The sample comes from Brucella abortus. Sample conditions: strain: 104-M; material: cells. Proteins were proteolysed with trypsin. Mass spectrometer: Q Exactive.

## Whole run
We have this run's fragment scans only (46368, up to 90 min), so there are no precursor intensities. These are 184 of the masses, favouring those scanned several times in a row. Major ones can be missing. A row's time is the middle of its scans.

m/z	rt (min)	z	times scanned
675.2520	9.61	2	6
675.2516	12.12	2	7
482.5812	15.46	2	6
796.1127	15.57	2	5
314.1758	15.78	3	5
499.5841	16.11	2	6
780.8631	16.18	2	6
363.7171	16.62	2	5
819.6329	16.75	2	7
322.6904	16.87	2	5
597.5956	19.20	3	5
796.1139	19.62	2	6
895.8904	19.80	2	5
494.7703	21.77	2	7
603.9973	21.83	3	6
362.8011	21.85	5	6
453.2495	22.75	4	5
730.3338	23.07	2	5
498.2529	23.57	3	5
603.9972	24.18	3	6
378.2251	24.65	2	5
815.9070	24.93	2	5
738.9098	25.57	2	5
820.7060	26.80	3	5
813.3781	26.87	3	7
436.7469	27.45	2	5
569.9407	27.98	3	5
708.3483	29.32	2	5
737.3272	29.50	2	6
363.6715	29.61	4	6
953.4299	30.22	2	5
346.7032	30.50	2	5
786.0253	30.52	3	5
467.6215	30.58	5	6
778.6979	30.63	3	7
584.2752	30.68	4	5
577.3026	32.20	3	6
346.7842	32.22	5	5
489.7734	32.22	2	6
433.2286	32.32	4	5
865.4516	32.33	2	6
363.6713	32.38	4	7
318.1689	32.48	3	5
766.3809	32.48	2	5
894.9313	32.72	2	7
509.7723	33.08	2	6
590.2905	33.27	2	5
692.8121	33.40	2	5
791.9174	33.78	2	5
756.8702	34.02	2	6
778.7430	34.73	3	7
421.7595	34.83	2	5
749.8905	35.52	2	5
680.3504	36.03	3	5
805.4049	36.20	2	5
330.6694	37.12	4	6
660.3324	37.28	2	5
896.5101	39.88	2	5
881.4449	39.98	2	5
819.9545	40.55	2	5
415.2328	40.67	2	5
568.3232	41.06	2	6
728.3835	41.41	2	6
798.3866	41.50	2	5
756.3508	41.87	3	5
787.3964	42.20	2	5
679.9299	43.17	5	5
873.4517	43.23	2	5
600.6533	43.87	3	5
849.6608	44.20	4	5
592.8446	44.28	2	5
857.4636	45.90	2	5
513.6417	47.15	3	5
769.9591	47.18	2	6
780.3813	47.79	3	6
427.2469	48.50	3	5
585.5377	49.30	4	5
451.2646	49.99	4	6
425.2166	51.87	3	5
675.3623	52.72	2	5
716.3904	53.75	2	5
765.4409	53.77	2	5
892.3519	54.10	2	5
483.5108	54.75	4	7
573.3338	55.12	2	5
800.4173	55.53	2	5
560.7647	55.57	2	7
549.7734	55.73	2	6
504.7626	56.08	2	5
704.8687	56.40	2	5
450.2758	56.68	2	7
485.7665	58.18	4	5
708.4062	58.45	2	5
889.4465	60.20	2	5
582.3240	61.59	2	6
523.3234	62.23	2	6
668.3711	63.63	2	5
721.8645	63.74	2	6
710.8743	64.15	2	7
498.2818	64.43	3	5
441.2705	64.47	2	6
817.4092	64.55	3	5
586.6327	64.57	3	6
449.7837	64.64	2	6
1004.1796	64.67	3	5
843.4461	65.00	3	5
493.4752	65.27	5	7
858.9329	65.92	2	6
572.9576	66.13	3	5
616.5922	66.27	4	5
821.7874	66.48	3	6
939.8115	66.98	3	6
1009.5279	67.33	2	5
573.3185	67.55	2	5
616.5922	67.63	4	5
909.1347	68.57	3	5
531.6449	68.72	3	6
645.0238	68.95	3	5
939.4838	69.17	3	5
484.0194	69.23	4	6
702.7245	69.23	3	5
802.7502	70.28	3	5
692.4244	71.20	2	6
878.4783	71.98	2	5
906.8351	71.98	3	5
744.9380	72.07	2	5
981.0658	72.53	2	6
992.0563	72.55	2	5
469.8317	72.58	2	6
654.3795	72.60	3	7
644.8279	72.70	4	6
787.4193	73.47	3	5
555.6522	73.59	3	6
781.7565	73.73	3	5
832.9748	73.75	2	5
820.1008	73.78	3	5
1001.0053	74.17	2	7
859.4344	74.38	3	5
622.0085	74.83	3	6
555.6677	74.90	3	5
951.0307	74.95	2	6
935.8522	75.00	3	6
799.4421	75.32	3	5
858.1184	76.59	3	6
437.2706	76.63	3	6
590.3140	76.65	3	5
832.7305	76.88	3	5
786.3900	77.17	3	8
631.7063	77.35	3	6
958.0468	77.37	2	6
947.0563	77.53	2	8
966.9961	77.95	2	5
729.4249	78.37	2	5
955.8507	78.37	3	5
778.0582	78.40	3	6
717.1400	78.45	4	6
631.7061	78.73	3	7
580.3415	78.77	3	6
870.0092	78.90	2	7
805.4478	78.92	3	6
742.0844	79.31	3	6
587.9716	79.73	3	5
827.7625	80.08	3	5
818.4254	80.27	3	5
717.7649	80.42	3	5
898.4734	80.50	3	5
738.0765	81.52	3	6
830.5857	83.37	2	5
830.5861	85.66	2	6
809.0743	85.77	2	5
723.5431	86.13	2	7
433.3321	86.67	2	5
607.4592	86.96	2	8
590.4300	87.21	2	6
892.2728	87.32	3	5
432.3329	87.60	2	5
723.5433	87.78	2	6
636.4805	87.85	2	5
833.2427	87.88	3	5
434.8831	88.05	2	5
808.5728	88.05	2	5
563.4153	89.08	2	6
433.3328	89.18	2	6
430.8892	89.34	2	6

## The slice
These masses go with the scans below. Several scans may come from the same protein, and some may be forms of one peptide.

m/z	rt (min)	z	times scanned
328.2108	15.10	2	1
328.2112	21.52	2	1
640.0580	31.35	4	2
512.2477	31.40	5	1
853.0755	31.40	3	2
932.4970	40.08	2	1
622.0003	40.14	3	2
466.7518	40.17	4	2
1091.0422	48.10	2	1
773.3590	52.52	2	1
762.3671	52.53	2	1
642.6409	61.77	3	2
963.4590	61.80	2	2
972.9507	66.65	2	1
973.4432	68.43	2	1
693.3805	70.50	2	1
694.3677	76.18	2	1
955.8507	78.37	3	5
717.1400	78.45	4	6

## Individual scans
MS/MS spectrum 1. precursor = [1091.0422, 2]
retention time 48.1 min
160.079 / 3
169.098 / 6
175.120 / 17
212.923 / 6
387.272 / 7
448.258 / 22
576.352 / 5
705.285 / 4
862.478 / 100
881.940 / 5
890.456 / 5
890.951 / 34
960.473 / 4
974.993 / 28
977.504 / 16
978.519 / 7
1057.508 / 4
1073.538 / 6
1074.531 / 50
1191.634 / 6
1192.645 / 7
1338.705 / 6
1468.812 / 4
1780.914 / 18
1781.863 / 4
Interpreted peaks: none made
Candidate: no reliable match

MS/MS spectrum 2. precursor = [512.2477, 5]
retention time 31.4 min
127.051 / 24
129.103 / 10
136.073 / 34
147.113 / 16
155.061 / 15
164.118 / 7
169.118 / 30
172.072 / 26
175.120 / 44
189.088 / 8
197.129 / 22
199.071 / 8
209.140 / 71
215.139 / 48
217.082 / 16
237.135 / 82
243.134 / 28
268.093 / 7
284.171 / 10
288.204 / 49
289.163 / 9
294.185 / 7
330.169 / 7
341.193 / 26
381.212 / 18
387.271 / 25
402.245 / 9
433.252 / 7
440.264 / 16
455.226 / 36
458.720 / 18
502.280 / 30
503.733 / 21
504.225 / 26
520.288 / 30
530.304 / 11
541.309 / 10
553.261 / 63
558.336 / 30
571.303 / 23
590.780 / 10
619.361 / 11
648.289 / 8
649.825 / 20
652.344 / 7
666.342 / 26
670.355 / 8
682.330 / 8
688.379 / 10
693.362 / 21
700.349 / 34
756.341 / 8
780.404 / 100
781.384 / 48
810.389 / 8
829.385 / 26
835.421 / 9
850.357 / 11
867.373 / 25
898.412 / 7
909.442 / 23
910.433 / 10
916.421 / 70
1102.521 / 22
Interpreted peaks: b2 (172.07), y1 (175.12), y2 (288.20), y3 (387.27), y5-NH3 (541.31), y5 (558.34), y6-NH3 (670.36)
Candidate: GNDTDPATLDHHHTSTVAEGNVLR
Match confidence: weak
Probably mixed in: HVPVSVSEEMVGHK [z=3] - y1 (147.11), b2 (237.14), y2 (284.17), y3 (341.19), y4 (440.26), b5 (520.29), y5 (571.30), b6 (619.36), y6 (700.35), y7 (829.39), y8 (916.42), y10 (1102.52)

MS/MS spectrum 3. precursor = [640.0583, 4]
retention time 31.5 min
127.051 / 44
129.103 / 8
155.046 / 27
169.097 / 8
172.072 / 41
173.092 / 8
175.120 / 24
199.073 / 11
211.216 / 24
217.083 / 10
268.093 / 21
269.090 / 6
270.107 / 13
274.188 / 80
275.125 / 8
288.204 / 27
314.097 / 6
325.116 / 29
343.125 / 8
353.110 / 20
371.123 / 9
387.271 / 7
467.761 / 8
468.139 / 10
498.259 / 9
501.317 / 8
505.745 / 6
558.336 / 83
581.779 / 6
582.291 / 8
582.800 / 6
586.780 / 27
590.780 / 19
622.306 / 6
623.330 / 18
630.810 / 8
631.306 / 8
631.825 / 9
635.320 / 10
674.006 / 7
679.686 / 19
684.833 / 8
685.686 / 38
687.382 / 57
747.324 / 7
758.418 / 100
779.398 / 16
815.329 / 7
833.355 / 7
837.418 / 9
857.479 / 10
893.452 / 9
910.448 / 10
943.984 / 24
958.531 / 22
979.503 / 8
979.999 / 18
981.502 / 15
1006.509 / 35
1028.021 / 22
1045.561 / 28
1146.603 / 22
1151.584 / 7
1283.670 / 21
Interpreted peaks: b2-NH3 (155.05), internal PA (169.10), b2 (172.07), internal AT (173.09), y1 (175.12), internal DT-H2O (199.07), internal DT (217.08), b3-H2O (269.09), internal HH (275.13), y2 (288.20), b4-NH3 (371.12), y3 (387.27), internal PATLD (498.26), y4 (501.32), y5 (558.34), y19+++ (685.69), y6 (687.38), y7 (758.42), y14++ (779.40), y8 (857.48), y16++ (893.45), y17++ (943.98), y9 (958.53), y18++ (979.50), y19++ (1028.02), y10 (1045.56), y11 (1146.60), y12 (1283.67)
Candidate: GNDTDPATLDHHHTSTVAEGNVLR
Match confidence: very strong

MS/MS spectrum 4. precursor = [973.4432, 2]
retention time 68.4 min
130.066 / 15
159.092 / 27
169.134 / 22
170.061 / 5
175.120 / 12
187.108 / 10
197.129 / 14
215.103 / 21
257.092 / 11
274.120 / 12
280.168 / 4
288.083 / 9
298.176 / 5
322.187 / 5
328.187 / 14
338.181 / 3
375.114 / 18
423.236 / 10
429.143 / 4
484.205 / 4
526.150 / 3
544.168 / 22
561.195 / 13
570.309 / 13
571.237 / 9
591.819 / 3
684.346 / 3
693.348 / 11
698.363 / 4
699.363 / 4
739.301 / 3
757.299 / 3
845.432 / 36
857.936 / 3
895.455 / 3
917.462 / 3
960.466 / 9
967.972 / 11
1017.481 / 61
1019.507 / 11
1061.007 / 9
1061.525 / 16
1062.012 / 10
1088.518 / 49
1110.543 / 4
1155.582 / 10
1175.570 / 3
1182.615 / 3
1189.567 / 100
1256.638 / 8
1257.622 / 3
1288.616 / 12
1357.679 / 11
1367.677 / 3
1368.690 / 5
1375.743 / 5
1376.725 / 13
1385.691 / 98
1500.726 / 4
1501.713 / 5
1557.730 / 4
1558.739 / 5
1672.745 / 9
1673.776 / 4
Interpreted peaks: imm W (159.09), internal PV-CO (169.13), y1 (175.12), internal PV (197.13), b2 (274.12), internal PVT-H2O (280.17), internal N(+0.98)GD (288.08), internal PVT (298.18), y2 (322.19), internal SN(+0.98)GD (375.11), y3 (423.24), b4-NH3 (429.14), b5-NH3 (544.17), b5 (561.20), y4 (570.31), y12-H2O++ (684.35), y12++ (693.35), y5 (698.36), b7-H2O (739.30), y6 (845.43), y7 (960.47), y8 (1017.48), y9 (1088.52), y10 (1189.57), y12-H2O (1367.68), y12-H2O isotope (1368.69), y12 (1385.69), y13 (1500.73), y14 (1557.73), y14 isotope (1558.74), y15 (1672.75)
Candidate: WSN(+0.98)GDPVTAGDFQFTFR
Match confidence: strong

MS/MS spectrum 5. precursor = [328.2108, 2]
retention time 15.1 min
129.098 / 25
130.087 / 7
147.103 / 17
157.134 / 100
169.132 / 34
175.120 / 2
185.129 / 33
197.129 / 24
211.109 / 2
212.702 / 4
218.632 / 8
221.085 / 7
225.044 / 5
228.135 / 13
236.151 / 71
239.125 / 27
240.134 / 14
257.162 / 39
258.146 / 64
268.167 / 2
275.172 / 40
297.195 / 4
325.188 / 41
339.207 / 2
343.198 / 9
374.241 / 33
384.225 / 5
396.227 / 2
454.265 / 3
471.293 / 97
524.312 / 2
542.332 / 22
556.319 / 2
Interpreted peaks: y1-NH3 (130.09), a2 (157.13), b2 (185.13), internal GVA (228.14), y5++ (236.15), internal IPG (268.17), internal PGVA (325.19), b4 (339.21), y4 (374.24), y5-NH3 (454.27), y5 (471.29)
Candidate: AIPGVAK
Match confidence: moderate

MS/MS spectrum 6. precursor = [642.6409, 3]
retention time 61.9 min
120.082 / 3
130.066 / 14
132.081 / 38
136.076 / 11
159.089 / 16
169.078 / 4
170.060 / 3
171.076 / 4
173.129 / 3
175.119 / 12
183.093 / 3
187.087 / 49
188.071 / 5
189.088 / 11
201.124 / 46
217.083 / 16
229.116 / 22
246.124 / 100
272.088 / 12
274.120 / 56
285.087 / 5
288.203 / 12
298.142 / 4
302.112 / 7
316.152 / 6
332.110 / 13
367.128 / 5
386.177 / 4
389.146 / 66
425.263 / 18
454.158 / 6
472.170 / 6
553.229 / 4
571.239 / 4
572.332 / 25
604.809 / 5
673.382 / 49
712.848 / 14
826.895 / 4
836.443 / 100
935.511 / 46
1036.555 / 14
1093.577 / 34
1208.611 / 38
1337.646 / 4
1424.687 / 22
Interpreted peaks: imm F (120.08), imm Y (136.08), imm W (159.09), internal IS-CO (173.13), y1 (175.12), internal SE-CO (189.09), internal IS (201.12), internal SE (217.08), a2 (246.12), b2 (274.12), y2 (288.20), internal DIS-H2O (298.14), internal WD (302.11), internal DIS (316.15), internal SED (332.11), b3 (389.15), y3 (425.26), y4 (572.33), y10++ (604.81), y5 (673.38), y12++ (712.85), y14++ (826.90), y6 (836.44), y7 (935.51), y8 (1036.56), y9 (1093.58), y10 (1208.61), y11 (1337.65), y12 (1424.69)
Candidate: SWDISEDGTVYTFHLR
Match confidence: very strong

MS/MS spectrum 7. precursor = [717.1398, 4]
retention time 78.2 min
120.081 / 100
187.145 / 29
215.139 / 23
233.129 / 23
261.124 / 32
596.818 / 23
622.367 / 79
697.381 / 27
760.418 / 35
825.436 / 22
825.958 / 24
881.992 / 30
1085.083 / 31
Interpreted peaks: imm F (120.08), a2 (187.15), b2 (215.14), internal PY-CO (233.13), internal PY (261.12), y10++ (596.82), y5 (622.37), b7 (697.38), y13++ (760.42), y18++ (1085.08)
Candidate: ITLNSPAPYFLELLTHQTGFPLHQK
Match confidence: weak

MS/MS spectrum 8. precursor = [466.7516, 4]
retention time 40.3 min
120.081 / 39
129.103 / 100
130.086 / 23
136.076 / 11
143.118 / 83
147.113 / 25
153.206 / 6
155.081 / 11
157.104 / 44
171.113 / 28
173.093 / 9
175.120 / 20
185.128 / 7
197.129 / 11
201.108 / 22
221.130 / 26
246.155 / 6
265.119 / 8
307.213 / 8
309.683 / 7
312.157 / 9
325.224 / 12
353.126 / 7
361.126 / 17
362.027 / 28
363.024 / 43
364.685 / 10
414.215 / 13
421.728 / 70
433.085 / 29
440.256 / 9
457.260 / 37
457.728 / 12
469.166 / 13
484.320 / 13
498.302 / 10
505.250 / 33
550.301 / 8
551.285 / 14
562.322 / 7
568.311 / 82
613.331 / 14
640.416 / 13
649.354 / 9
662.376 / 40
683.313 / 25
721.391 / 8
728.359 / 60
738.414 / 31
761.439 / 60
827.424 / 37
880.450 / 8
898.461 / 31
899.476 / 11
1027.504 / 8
Interpreted peaks: y1-H2O (129.10), y1-NH3 (130.09), y1 (147.11), b3-H2O (307.21), internal PVD (312.16), b3 (325.22), y6++ (364.69), y7++ (414.22), b4 (440.26), internal DDHT (469.17), y4 (498.30), y9-H2O++ (505.25), b5-H2O (550.30), b5-NH3 (551.29), b5 (568.31), y5 (613.33), b7-NH3 (721.39), y6 (728.36), b7 (738.41), y7 (827.42), y8-H2O (880.45), y8 (898.46), y9 (1027.50)
Candidate: KPVDQLGVEAVDDHTLK
Match confidence: very strong

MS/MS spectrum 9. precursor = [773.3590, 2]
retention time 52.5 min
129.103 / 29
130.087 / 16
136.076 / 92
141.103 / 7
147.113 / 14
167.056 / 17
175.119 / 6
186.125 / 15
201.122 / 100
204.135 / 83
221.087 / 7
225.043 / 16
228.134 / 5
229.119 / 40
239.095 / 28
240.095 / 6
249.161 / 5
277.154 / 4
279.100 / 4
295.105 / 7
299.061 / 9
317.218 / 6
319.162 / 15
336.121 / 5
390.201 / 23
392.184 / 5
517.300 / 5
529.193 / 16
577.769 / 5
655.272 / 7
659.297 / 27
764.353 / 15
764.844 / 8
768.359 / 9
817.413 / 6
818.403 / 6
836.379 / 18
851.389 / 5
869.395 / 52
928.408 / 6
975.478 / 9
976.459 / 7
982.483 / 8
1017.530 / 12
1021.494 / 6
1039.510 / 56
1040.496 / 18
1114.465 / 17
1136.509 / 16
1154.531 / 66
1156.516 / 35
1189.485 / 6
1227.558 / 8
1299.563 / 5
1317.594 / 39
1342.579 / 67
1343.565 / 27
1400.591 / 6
Interpreted peaks: y1-H2O (129.10), y1-NH3 (130.09), imm Y (136.08), y1 (147.11), y2-H2O (186.13), a2 (201.12), y2 (204.14), b2 (229.12), internal LY-CO (249.16), internal LY (277.15), internal YD (279.10), y3 (319.16), internal YDG (336.12), y4 (390.20), b3 (392.18), y11++ (577.77), y6 (655.27), y12++ (659.30), precursor-H2O++ (764.35), precursor-NH3++ (764.84), y7 (768.36), y8-H2O (851.39), y8 (869.40), y9 (982.48), y10-H2O (1021.49), y10 (1039.51), y11-H2O (1136.51), y11 (1154.53), b10 (1156.52), b11 (1227.56), y12 (1317.59), b12 (1342.58)
Candidate: DLYDGLTIQDADGK + a sodium ion in place of a proton (+21.982 Da) (site open)
Match confidence: strong

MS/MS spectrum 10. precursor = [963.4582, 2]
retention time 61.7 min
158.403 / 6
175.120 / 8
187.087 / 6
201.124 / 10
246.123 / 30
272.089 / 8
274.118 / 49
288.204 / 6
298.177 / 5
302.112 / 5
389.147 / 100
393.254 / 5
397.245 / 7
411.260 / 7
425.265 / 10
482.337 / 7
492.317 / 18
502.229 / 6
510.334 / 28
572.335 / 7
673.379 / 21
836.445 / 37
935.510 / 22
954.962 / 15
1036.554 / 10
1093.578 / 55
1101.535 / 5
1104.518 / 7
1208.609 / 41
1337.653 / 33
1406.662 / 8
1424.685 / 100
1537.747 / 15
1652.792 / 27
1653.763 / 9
The same neutral mass as scan 6, in a different charge state and at about the same time. Shared peaks include scan 6's y5, y6, y7, y8, y9, y10, y11 and y12.
Interpreted peaks: y1 (175.12), internal IS (201.12), a2 (246.12), b2 (274.12), y2 (288.20), internal WD (302.11), b3 (389.15), y3 (425.27), b4 (502.23), y4 (572.34), y5 (673.38), y6 (836.45), y7 (935.51), y8 (1036.55), y9 (1093.58), y10 (1208.61), y11 (1337.65), y12-H2O (1406.66), y12 (1424.69), y13 (1537.75), y14 (1652.79)
Candidate: SWDISEDGTVYTFHLR
Match confidence: very strong

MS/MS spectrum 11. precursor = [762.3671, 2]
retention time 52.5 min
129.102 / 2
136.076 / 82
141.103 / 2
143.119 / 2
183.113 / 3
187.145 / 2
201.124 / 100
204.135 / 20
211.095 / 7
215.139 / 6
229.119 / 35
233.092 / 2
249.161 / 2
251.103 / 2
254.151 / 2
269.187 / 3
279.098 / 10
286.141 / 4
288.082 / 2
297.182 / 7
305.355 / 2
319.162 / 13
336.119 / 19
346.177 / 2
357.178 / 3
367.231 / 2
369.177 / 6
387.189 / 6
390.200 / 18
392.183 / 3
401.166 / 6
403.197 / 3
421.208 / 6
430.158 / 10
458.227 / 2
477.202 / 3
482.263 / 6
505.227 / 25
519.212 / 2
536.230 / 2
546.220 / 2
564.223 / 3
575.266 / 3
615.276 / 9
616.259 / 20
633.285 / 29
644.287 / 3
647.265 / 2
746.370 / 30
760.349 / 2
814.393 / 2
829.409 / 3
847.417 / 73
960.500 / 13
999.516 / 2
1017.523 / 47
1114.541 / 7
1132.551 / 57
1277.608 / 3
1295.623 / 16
Compared with scan 9, the neutral mass is about 21.98 Da lighter. The peaks in common include scan 9's b2, b3, y2, y3 and y4. Moved by the same mass: that scan's y6 to 633.29, y7 to 746.37, y8 to 847.42, y9 to 960.50, y10 to 1017.52.
Interpreted peaks: y1-H2O (129.10), imm Y (136.08), internal LT-CO (187.15), a2 (201.12), y2 (204.14), internal LT (215.14), b2 (229.12), internal YD-CO (251.10), internal YD (279.10), internal DGL (286.14), y3 (319.16), internal YDG (336.12), internal IQD (357.18), internal DGLT (387.19), y4 (390.20), b3 (392.18), internal QDAD (430.16), internal TIQD (458.23), y5 (505.23), b5-H2O (546.22), y6-H2O (615.28), y6-NH3 (616.26), y6 (633.29), y7 (746.37), b7-H2O (760.35), y8-H2O (829.41), y8 (847.42), y9 (960.50), y10-H2O (999.52), y10 (1017.52), y11-H2O (1114.54), y11 (1132.55), y12-H2O (1277.61), y12 (1295.62)
Candidate: DLYDGLTIQDADGK
Match confidence: very strong

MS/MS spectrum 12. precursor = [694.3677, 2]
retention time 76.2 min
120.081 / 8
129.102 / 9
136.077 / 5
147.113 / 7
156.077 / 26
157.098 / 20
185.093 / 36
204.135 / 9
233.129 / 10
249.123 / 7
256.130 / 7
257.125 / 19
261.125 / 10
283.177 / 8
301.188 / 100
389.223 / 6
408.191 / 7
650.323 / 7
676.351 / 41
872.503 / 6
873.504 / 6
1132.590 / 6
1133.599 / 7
Interpreted peaks: imm F (120.08), imm Y (136.08), y1 (156.08), a2 (157.10), b2 (185.09), b3 (256.13), y2 (257.13), internal PYF (408.19), internal PYFLE (650.32)
Candidate: SPAPYFLELLTH
Match confidence: strong

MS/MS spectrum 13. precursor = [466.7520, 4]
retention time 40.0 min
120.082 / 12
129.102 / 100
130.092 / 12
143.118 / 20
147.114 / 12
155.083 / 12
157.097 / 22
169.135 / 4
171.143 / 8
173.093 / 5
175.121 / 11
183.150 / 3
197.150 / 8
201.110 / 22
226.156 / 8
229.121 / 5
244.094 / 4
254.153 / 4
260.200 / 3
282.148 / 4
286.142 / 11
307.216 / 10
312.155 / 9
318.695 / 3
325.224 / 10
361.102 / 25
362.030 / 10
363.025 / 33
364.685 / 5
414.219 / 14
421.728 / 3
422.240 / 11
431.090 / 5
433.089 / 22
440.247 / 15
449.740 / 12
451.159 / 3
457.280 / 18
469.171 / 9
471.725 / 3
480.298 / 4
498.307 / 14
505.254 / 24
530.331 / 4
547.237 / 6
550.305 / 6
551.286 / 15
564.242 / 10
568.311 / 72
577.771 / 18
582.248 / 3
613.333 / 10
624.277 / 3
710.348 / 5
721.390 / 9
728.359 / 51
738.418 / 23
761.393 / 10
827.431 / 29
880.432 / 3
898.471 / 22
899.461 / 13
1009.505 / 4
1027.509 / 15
The same precursor as scan 8 and at about the same time. The peaks in common include that scan's y4, y5, y6, y6++, y7, y7++, y8 and y9.
Interpreted peaks: y1-H2O (129.10), y1 (147.11), internal GV (157.10), b2 (226.16), internal VE (229.12), internal DQ (244.09), y2 (260.20), internal GVE (286.14), b3-H2O (307.22), internal PVD (312.16), b3 (325.22), y6++ (364.69), y7++ (414.22), b4-H2O (422.24), b4 (440.25), y8++ (449.74), internal DDHT (469.17), y4-H2O (480.30), y4 (498.31), y9-H2O++ (505.25), b5-H2O (550.31), b5-NH3 (551.29), b5 (568.31), y5 (613.33), y6-H2O (710.35), b7-NH3 (721.39), y6 (728.36), b7 (738.42), y14-H2O++ (761.39), y7 (827.43), y8 (898.47), y9-H2O (1009.51), y9 (1027.51)
Candidate: KPVDQLGVEAVDDHTLK
Match confidence: very strong

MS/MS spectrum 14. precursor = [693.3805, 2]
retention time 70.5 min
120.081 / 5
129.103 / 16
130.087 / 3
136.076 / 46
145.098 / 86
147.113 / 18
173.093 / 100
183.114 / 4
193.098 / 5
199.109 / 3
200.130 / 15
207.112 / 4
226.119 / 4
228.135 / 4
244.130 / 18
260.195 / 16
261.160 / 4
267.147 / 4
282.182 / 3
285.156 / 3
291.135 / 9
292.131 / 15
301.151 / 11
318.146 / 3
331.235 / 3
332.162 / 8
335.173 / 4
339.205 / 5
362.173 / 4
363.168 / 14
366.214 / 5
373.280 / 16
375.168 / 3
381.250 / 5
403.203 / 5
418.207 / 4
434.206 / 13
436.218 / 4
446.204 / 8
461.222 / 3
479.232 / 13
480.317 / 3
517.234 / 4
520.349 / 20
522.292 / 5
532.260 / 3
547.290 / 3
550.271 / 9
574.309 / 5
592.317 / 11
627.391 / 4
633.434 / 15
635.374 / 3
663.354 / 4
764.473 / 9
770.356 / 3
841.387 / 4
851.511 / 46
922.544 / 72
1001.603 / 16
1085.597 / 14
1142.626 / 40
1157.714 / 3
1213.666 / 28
Interpreted peaks: imm F (120.08), y1-H2O (129.10), y1-NH3 (130.09), imm Y (136.08), a2 (145.10), y1 (147.11), b2 (173.09), b3-H2O (226.12), b3 (244.13), y2 (260.20), internal LF (261.16), internal AGY (292.13), b4 (301.15), internal SML (332.16), internal AAGY (363.17), y3 (373.28), internal ASML (403.20), b5-H2O (446.20), internal SMLF (479.23), b6-H2O (517.23), y4 (520.35), y5 (633.43), y6 (764.47), y7 (851.51), y8 (922.54), y9 (1085.60), y10 (1142.63), y11 (1213.67)
Candidate: TAAGYASMLFIIK
Match confidence: very strong

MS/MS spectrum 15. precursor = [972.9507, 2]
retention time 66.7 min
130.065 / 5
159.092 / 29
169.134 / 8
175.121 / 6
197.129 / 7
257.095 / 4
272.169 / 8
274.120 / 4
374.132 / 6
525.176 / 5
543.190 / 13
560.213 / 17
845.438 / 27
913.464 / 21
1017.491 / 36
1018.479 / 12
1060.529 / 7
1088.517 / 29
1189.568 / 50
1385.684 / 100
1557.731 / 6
Relative to scan 4, this peptide measures about 0.99 Da lighter. Recurring here: that scan's b2, y1, y6, y8, y9, y10, y12 and y14. Moved by the same mass: that scan's b5 to 560.21.
Interpreted peaks: imm W (159.09), internal PV-CO (169.13), y1 (175.12), internal PV (197.13), b2 (274.12), internal SNGD (374.13), b5-NH3 (543.19), b5 (560.21), y6 (845.44), y8 (1017.49), y9 (1088.52), y10 (1189.57), y12 (1385.68), y14 (1557.73)
Candidate: WSNGDPVTAGDFQFTFR
Match confidence: very strong

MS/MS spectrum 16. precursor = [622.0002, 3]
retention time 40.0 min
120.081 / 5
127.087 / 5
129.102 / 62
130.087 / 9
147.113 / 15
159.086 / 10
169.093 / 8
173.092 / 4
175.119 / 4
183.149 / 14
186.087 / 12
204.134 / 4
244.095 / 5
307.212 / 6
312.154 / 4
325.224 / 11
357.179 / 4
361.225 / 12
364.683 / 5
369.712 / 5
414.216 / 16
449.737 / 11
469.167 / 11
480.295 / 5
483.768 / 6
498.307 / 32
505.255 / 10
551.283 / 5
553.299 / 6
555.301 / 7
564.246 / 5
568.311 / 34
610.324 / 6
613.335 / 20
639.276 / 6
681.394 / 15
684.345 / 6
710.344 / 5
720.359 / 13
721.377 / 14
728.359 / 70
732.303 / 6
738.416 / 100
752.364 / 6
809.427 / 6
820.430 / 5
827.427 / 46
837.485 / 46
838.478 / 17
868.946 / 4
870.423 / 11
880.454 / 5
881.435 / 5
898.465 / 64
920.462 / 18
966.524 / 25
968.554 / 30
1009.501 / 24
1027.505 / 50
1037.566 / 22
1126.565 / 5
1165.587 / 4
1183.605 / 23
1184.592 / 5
The same neutral mass as scan 13, at another charge and at about the same time. Shared peaks include that scan's y5, y6, y6++, y7, y7++, y8, y8++ and y9.
Interpreted peaks: y1-H2O (129.10), y1-NH3 (130.09), y1 (147.11), internal DQ (244.10), b3-H2O (307.21), internal PVD (312.15), b3 (325.22), internal DQL (357.18), y6++ (364.68), b7++ (369.71), y7++ (414.22), y8++ (449.74), internal DDHT (469.17), y4-H2O (480.30), b9++ (483.77), y4 (498.31), y9-H2O++ (505.26), b5-NH3 (551.28), internal PVDQL (553.30), b5 (568.31), internal PVDQLG (610.32), y5 (613.34), b6 (681.39), y6-H2O (710.34), y6 (728.36), b7 (738.42), y7 (827.43), b8 (837.49), y8-H2O (880.45), y8-NH3 (881.44), y8 (898.47), b9 (966.52), y9-H2O (1009.50), y9 (1027.51), b10 (1037.57), y10 (1126.57), y11-H2O (1165.59), y11 (1183.61)
Candidate: KPVDQLGVEAVDDHTLK
Match confidence: very strong

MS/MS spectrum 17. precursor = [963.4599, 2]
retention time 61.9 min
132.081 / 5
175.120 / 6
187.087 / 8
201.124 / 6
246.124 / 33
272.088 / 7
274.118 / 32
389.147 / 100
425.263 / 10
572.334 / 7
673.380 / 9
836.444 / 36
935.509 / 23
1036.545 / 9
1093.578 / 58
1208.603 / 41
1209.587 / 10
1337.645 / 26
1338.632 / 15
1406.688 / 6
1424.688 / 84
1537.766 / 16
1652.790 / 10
Same precursor as scan 10 and at about the same time. Recurring here: that scan's y7, y8, y9, y10, y11, y12, y13 and y14.
Interpreted peaks: y1 (175.12), internal IS (201.12), a2 (246.12), b2 (274.12), b3 (389.15), y3 (425.26), y4 (572.33), y5 (673.38), y6 (836.44), y7 (935.51), y8 (1036.55), y9 (1093.58), y10 (1208.60), y11 (1337.65), y12-H2O (1406.69), y12 (1424.69), y13 (1537.77), y14 (1652.79)
Candidate: SWDISEDGTVYTFHLR
Match confidence: very strong

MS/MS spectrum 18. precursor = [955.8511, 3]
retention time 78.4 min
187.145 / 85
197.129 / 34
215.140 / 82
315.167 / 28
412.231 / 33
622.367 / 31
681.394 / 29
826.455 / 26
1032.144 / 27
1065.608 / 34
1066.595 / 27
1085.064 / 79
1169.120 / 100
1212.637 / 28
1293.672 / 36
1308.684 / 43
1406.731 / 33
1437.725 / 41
Interpreted peaks: a2 (187.15), b2-H2O (197.13), b2 (215.14), internal LNS (315.17), y3 (412.23), y5 (622.37), y7 (826.46), y18++ (1085.06), y20++ (1169.12), y21++ (1212.64), y11 (1293.67), y12 (1406.73)
Candidate: ITLNSPAPYFLELLTHQTGFPLHQK
Match confidence: strong

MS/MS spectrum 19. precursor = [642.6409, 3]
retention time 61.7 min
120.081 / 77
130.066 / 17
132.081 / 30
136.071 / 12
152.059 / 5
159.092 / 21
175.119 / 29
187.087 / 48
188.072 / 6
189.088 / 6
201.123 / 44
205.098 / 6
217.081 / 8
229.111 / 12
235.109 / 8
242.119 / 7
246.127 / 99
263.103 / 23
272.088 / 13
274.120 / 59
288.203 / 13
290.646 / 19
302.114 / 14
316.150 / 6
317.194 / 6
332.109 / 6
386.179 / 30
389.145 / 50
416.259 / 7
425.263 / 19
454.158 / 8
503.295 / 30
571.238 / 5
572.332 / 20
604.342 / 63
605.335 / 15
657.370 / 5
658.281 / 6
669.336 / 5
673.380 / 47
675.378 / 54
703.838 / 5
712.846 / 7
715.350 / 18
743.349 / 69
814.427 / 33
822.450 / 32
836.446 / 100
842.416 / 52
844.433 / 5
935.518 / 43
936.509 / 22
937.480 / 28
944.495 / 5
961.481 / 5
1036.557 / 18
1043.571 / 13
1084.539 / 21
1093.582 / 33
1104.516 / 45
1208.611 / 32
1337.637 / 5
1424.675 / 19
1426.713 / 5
Same precursor as scan 6 and at about the same time. The peaks in common include scan 6's y6, y7, y8, y9, y10, y11, y12 and y12++.
Interpreted peaks: imm F (120.08), imm W (159.09), y1 (175.12), internal SE-CO (189.09), internal IS (201.12), internal SE (217.08), a2 (246.13), b2 (274.12), y2 (288.20), internal WD (302.11), internal DIS (316.15), internal SED (332.11), b3 (389.15), y3 (425.26), y4 (572.33), y11++ (669.34), y5 (673.38), y12-H2O++ (703.84), y12++ (712.85), y6 (836.45), y7 (935.52), y8 (1036.56), y9 (1093.58), y10 (1208.61), y11 (1337.64), y12 (1424.68)
Candidate: SWDISEDGTVYTFHLR
Match confidence: very strong
Probably mixed in: RDNPPYVFDFATSVAAR [z=3] - y3 (317.19), b3 (386.18), y5 (503.30), y6 (604.34), y7 (675.38), b6 (743.35), y8 (822.45), b7 (842.42), y9 (937.48), y10 (1084.54), b9 (1104.52)

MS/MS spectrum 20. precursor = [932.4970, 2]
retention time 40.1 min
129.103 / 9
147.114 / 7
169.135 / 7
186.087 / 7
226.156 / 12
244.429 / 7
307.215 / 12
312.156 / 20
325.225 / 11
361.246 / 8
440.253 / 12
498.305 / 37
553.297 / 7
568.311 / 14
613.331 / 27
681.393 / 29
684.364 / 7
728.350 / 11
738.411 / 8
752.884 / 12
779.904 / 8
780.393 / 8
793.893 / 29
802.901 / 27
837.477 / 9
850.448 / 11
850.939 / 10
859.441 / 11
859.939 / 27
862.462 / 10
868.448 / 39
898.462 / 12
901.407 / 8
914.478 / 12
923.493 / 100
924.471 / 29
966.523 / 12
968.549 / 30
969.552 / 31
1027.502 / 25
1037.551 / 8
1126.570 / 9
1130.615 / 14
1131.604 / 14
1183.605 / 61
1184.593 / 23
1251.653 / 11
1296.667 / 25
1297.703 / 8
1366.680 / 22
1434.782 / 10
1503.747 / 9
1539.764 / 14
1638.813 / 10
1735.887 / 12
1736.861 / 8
The same neutral mass as scan 13, in a different charge state and at about the same time. The peaks in common include scan 13's b5, b7, y1, y4, y5, y6, y8 and y9.
Interpreted peaks: y1-H2O (129.10), y1 (147.11), b2 (226.16), b3-H2O (307.22), internal PVD (312.16), b3 (325.23), y3 (361.25), b4 (440.25), y4 (498.31), internal PVDQL (553.30), b5 (568.31), y5 (613.33), b6 (681.39), y6 (728.35), b7 (738.41), b15-H2O++ (793.89), b15++ (802.90), b8 (837.48), b16-H2O++ (850.45), b16-NH3++ (850.94), b16++ (859.44), y16-NH3++ (859.94), y16++ (868.45), y8 (898.46), precursor-H2O++ (923.49), b9 (966.52), y9 (1027.50), b10 (1037.55), y10 (1126.57), y11 (1183.61), b12 (1251.65), y12 (1296.67), b13 (1366.68), b14 (1503.75), y14 (1539.76), y15 (1638.81), y16 (1735.89)
Candidate: KPVDQLGVEAVDDHTLK
Match confidence: very strong

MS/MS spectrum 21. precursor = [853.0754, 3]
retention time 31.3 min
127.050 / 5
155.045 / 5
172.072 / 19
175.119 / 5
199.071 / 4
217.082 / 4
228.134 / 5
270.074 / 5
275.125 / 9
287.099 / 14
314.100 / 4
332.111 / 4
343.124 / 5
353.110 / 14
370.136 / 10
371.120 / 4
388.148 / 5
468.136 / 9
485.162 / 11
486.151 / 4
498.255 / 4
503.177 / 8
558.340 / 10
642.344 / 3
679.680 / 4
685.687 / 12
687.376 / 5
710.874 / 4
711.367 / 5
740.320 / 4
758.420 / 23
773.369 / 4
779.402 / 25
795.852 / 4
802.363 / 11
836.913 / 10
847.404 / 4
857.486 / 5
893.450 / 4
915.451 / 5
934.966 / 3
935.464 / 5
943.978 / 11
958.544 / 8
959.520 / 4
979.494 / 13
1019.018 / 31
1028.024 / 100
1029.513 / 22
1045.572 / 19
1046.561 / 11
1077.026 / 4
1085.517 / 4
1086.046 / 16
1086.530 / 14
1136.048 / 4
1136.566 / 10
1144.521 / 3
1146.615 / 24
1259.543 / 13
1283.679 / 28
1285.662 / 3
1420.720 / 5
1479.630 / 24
The same neutral mass as scan 3, in a different charge state and at about the same time. The peaks in common include that scan's y10, y11, y12, y14++, y16++, y17++, y18++ and y19++.
Interpreted peaks: b2-NH3 (155.05), b2 (172.07), y1 (175.12), internal DT-H2O (199.07), internal DT (217.08), b3-NH3 (270.07), internal HH (275.13), b3 (287.10), internal DTD-H2O (314.10), internal DTD (332.11), b4-H2O (370.14), b4-NH3 (371.12), b4 (388.15), b5-H2O (485.16), b5-NH3 (486.15), internal PATLD (498.26), b5 (503.18), y5 (558.34), y12++ (642.34), y6 (687.38), y13++ (710.87), y7 (758.42), y14++ (779.40), y15++ (836.91), precursor-NH3+++ (847.40), y8 (857.49), y16++ (893.45), y17-H2O++ (934.97), y17-NH3++ (935.46), y17++ (943.98), y9 (958.54), y18++ (979.49), y19-H2O++ (1019.02), y19++ (1028.02), y10 (1045.57), y20-NH3++ (1077.03), y20++ (1085.52), y21++ (1136.05), y11 (1146.62), y12 (1283.68), y13 (1420.72)
Candidate: GNDTDPATLDHHHTSTVAEGNVLR
Match confidence: very strong
Probably mixed in: VQGYDDNLMNSHGTR [z=2] - b2 (228.13), y7 (802.36), y8 (915.45), y10 (1144.52), y11 (1259.54), y13 (1479.63)

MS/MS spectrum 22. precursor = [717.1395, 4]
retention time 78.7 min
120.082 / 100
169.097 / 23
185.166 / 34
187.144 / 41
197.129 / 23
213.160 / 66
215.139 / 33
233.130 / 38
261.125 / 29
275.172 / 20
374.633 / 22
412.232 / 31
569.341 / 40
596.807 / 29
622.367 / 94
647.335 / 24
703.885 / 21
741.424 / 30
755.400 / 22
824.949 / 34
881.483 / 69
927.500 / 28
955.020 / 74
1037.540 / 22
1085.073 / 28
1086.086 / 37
The same neutral mass as scan 18, in a different charge state and at about the same time. Recurring here: scan 18's b2, y3, y5 and y18++.
Interpreted peaks: imm F (120.08), internal PA (169.10), a2 (187.14), b2-H2O (197.13), b2 (215.14), internal PY-CO (233.13), internal PY (261.13), y2 (275.17), y3 (412.23), y10++ (596.81), y5 (622.37), y11++ (647.34), y12++ (703.89), y14++ (824.95), y15++ (881.48), y8 (927.50), y16++ (955.02), y9-H2O (1037.54), y18++ (1085.07)
Candidate: ITLNSPAPYFLELLTHQTGFPLHQK
Match confidence: very strong

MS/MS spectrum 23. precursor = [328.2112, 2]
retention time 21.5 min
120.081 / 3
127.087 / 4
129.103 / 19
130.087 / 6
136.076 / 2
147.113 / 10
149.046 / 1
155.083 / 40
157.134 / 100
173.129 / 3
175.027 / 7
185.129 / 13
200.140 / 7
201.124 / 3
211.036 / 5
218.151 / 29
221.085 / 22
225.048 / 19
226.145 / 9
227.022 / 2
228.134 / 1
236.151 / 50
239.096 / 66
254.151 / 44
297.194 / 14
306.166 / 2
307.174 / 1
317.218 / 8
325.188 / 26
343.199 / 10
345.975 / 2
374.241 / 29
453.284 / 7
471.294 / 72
Interpreted peaks: internal PG-CO (127.09), y1-H2O (129.10), y1-NH3 (130.09), y1 (147.11), internal PG (155.08), a2 (157.13), b2 (185.13), y2-H2O (200.14), y2-NH3 (201.12), y2 (218.15), internal GVA (228.13), y5++ (236.15), internal PGV (254.15), y3 (317.22), internal PGVA (325.19), y4 (374.24), y5 (471.29)
Candidate: AIPGVAK
Match confidence: very strong

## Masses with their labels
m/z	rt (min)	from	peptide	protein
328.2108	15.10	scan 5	AIPGVAK (uncertain)	Oligopeptide ABC transporter, periplasmic oligopeptide-binding protein (Q577U3), if the peptide is right
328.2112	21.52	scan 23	AIPGVAK	Oligopeptide ABC transporter, periplasmic oligopeptide-binding protein (Q577U3)
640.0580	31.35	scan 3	GNDTDPATLDHHHTSTVAEGNVLR	Oligopeptide ABC transporter, periplasmic oligopeptide-binding protein (Q577U3)
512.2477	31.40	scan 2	GNDTDPATLDHHHTSTVAEGNVLR (uncertain)	Oligopeptide ABC transporter, periplasmic oligopeptide-binding protein (Q577U3), if the peptide is right
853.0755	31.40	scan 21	GNDTDPATLDHHHTSTVAEGNVLR	Oligopeptide ABC transporter, periplasmic oligopeptide-binding protein (Q577U3)
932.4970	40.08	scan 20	KPVDQLGVEAVDDHTLK	Oligopeptide ABC transporter, periplasmic oligopeptide-binding protein (Q577U3)
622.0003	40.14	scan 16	KPVDQLGVEAVDDHTLK	Oligopeptide ABC transporter, periplasmic oligopeptide-binding protein (Q577U3)
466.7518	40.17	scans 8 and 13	KPVDQLGVEAVDDHTLK	Oligopeptide ABC transporter, periplasmic oligopeptide-binding protein (Q577U3)
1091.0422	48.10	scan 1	not assigned	-
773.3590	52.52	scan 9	DLYDGLTIQDADGK, carrying a sodium ion in place of a proton (+21.982 Da) at an undetermined site	Oligopeptide ABC transporter, periplasmic oligopeptide-binding protein (Q577U3)
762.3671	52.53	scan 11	DLYDGLTIQDADGK	Oligopeptide ABC transporter, periplasmic oligopeptide-binding protein (Q577U3)
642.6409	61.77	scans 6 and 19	SWDISEDGTVYTFHLR	Oligopeptide ABC transporter, periplasmic oligopeptide-binding protein (Q577U3)
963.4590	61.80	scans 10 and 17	SWDISEDGTVYTFHLR	Oligopeptide ABC transporter, periplasmic oligopeptide-binding protein (Q577U3)
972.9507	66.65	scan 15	WSNGDPVTAGDFQFTFR	Oligopeptide ABC transporter, periplasmic oligopeptide-binding protein (Q577U3)
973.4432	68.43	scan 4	WSN(+0.98)GDPVTAGDFQFTFR	Oligopeptide ABC transporter, periplasmic oligopeptide-binding protein (Q577U3)
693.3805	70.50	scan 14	TAAGYASMLFIIK	Oligopeptide ABC transporter, periplasmic oligopeptide-binding protein (Q577U3)
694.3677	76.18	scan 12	SPAPYFLELLTH	Oligopeptide ABC transporter, periplasmic oligopeptide-binding protein (Q577U3)
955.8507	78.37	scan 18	ITLNSPAPYFLELLTHQTGFPLHQK	Oligopeptide ABC transporter, periplasmic oligopeptide-binding protein (Q577U3)
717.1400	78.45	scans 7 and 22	ITLNSPAPYFLELLTHQTGFPLHQK	Oligopeptide ABC transporter, periplasmic oligopeptide-binding protein (Q577U3)

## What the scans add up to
- Scans 3, 4, 6, 8, 9, 10, 11, 12, 13, 14, 15, 16, 17, 18, 19, 20, 21, 22 and 23: 9 peptides of Oligopeptide ABC transporter, periplasmic oligopeptide-binding protein (BruAb2_0684, Q577U3). These scans cover residues 28-88, 93-109, 116-128 and 138-179 of its 525 residues. Scans 2, 5 and 7 may belong here too.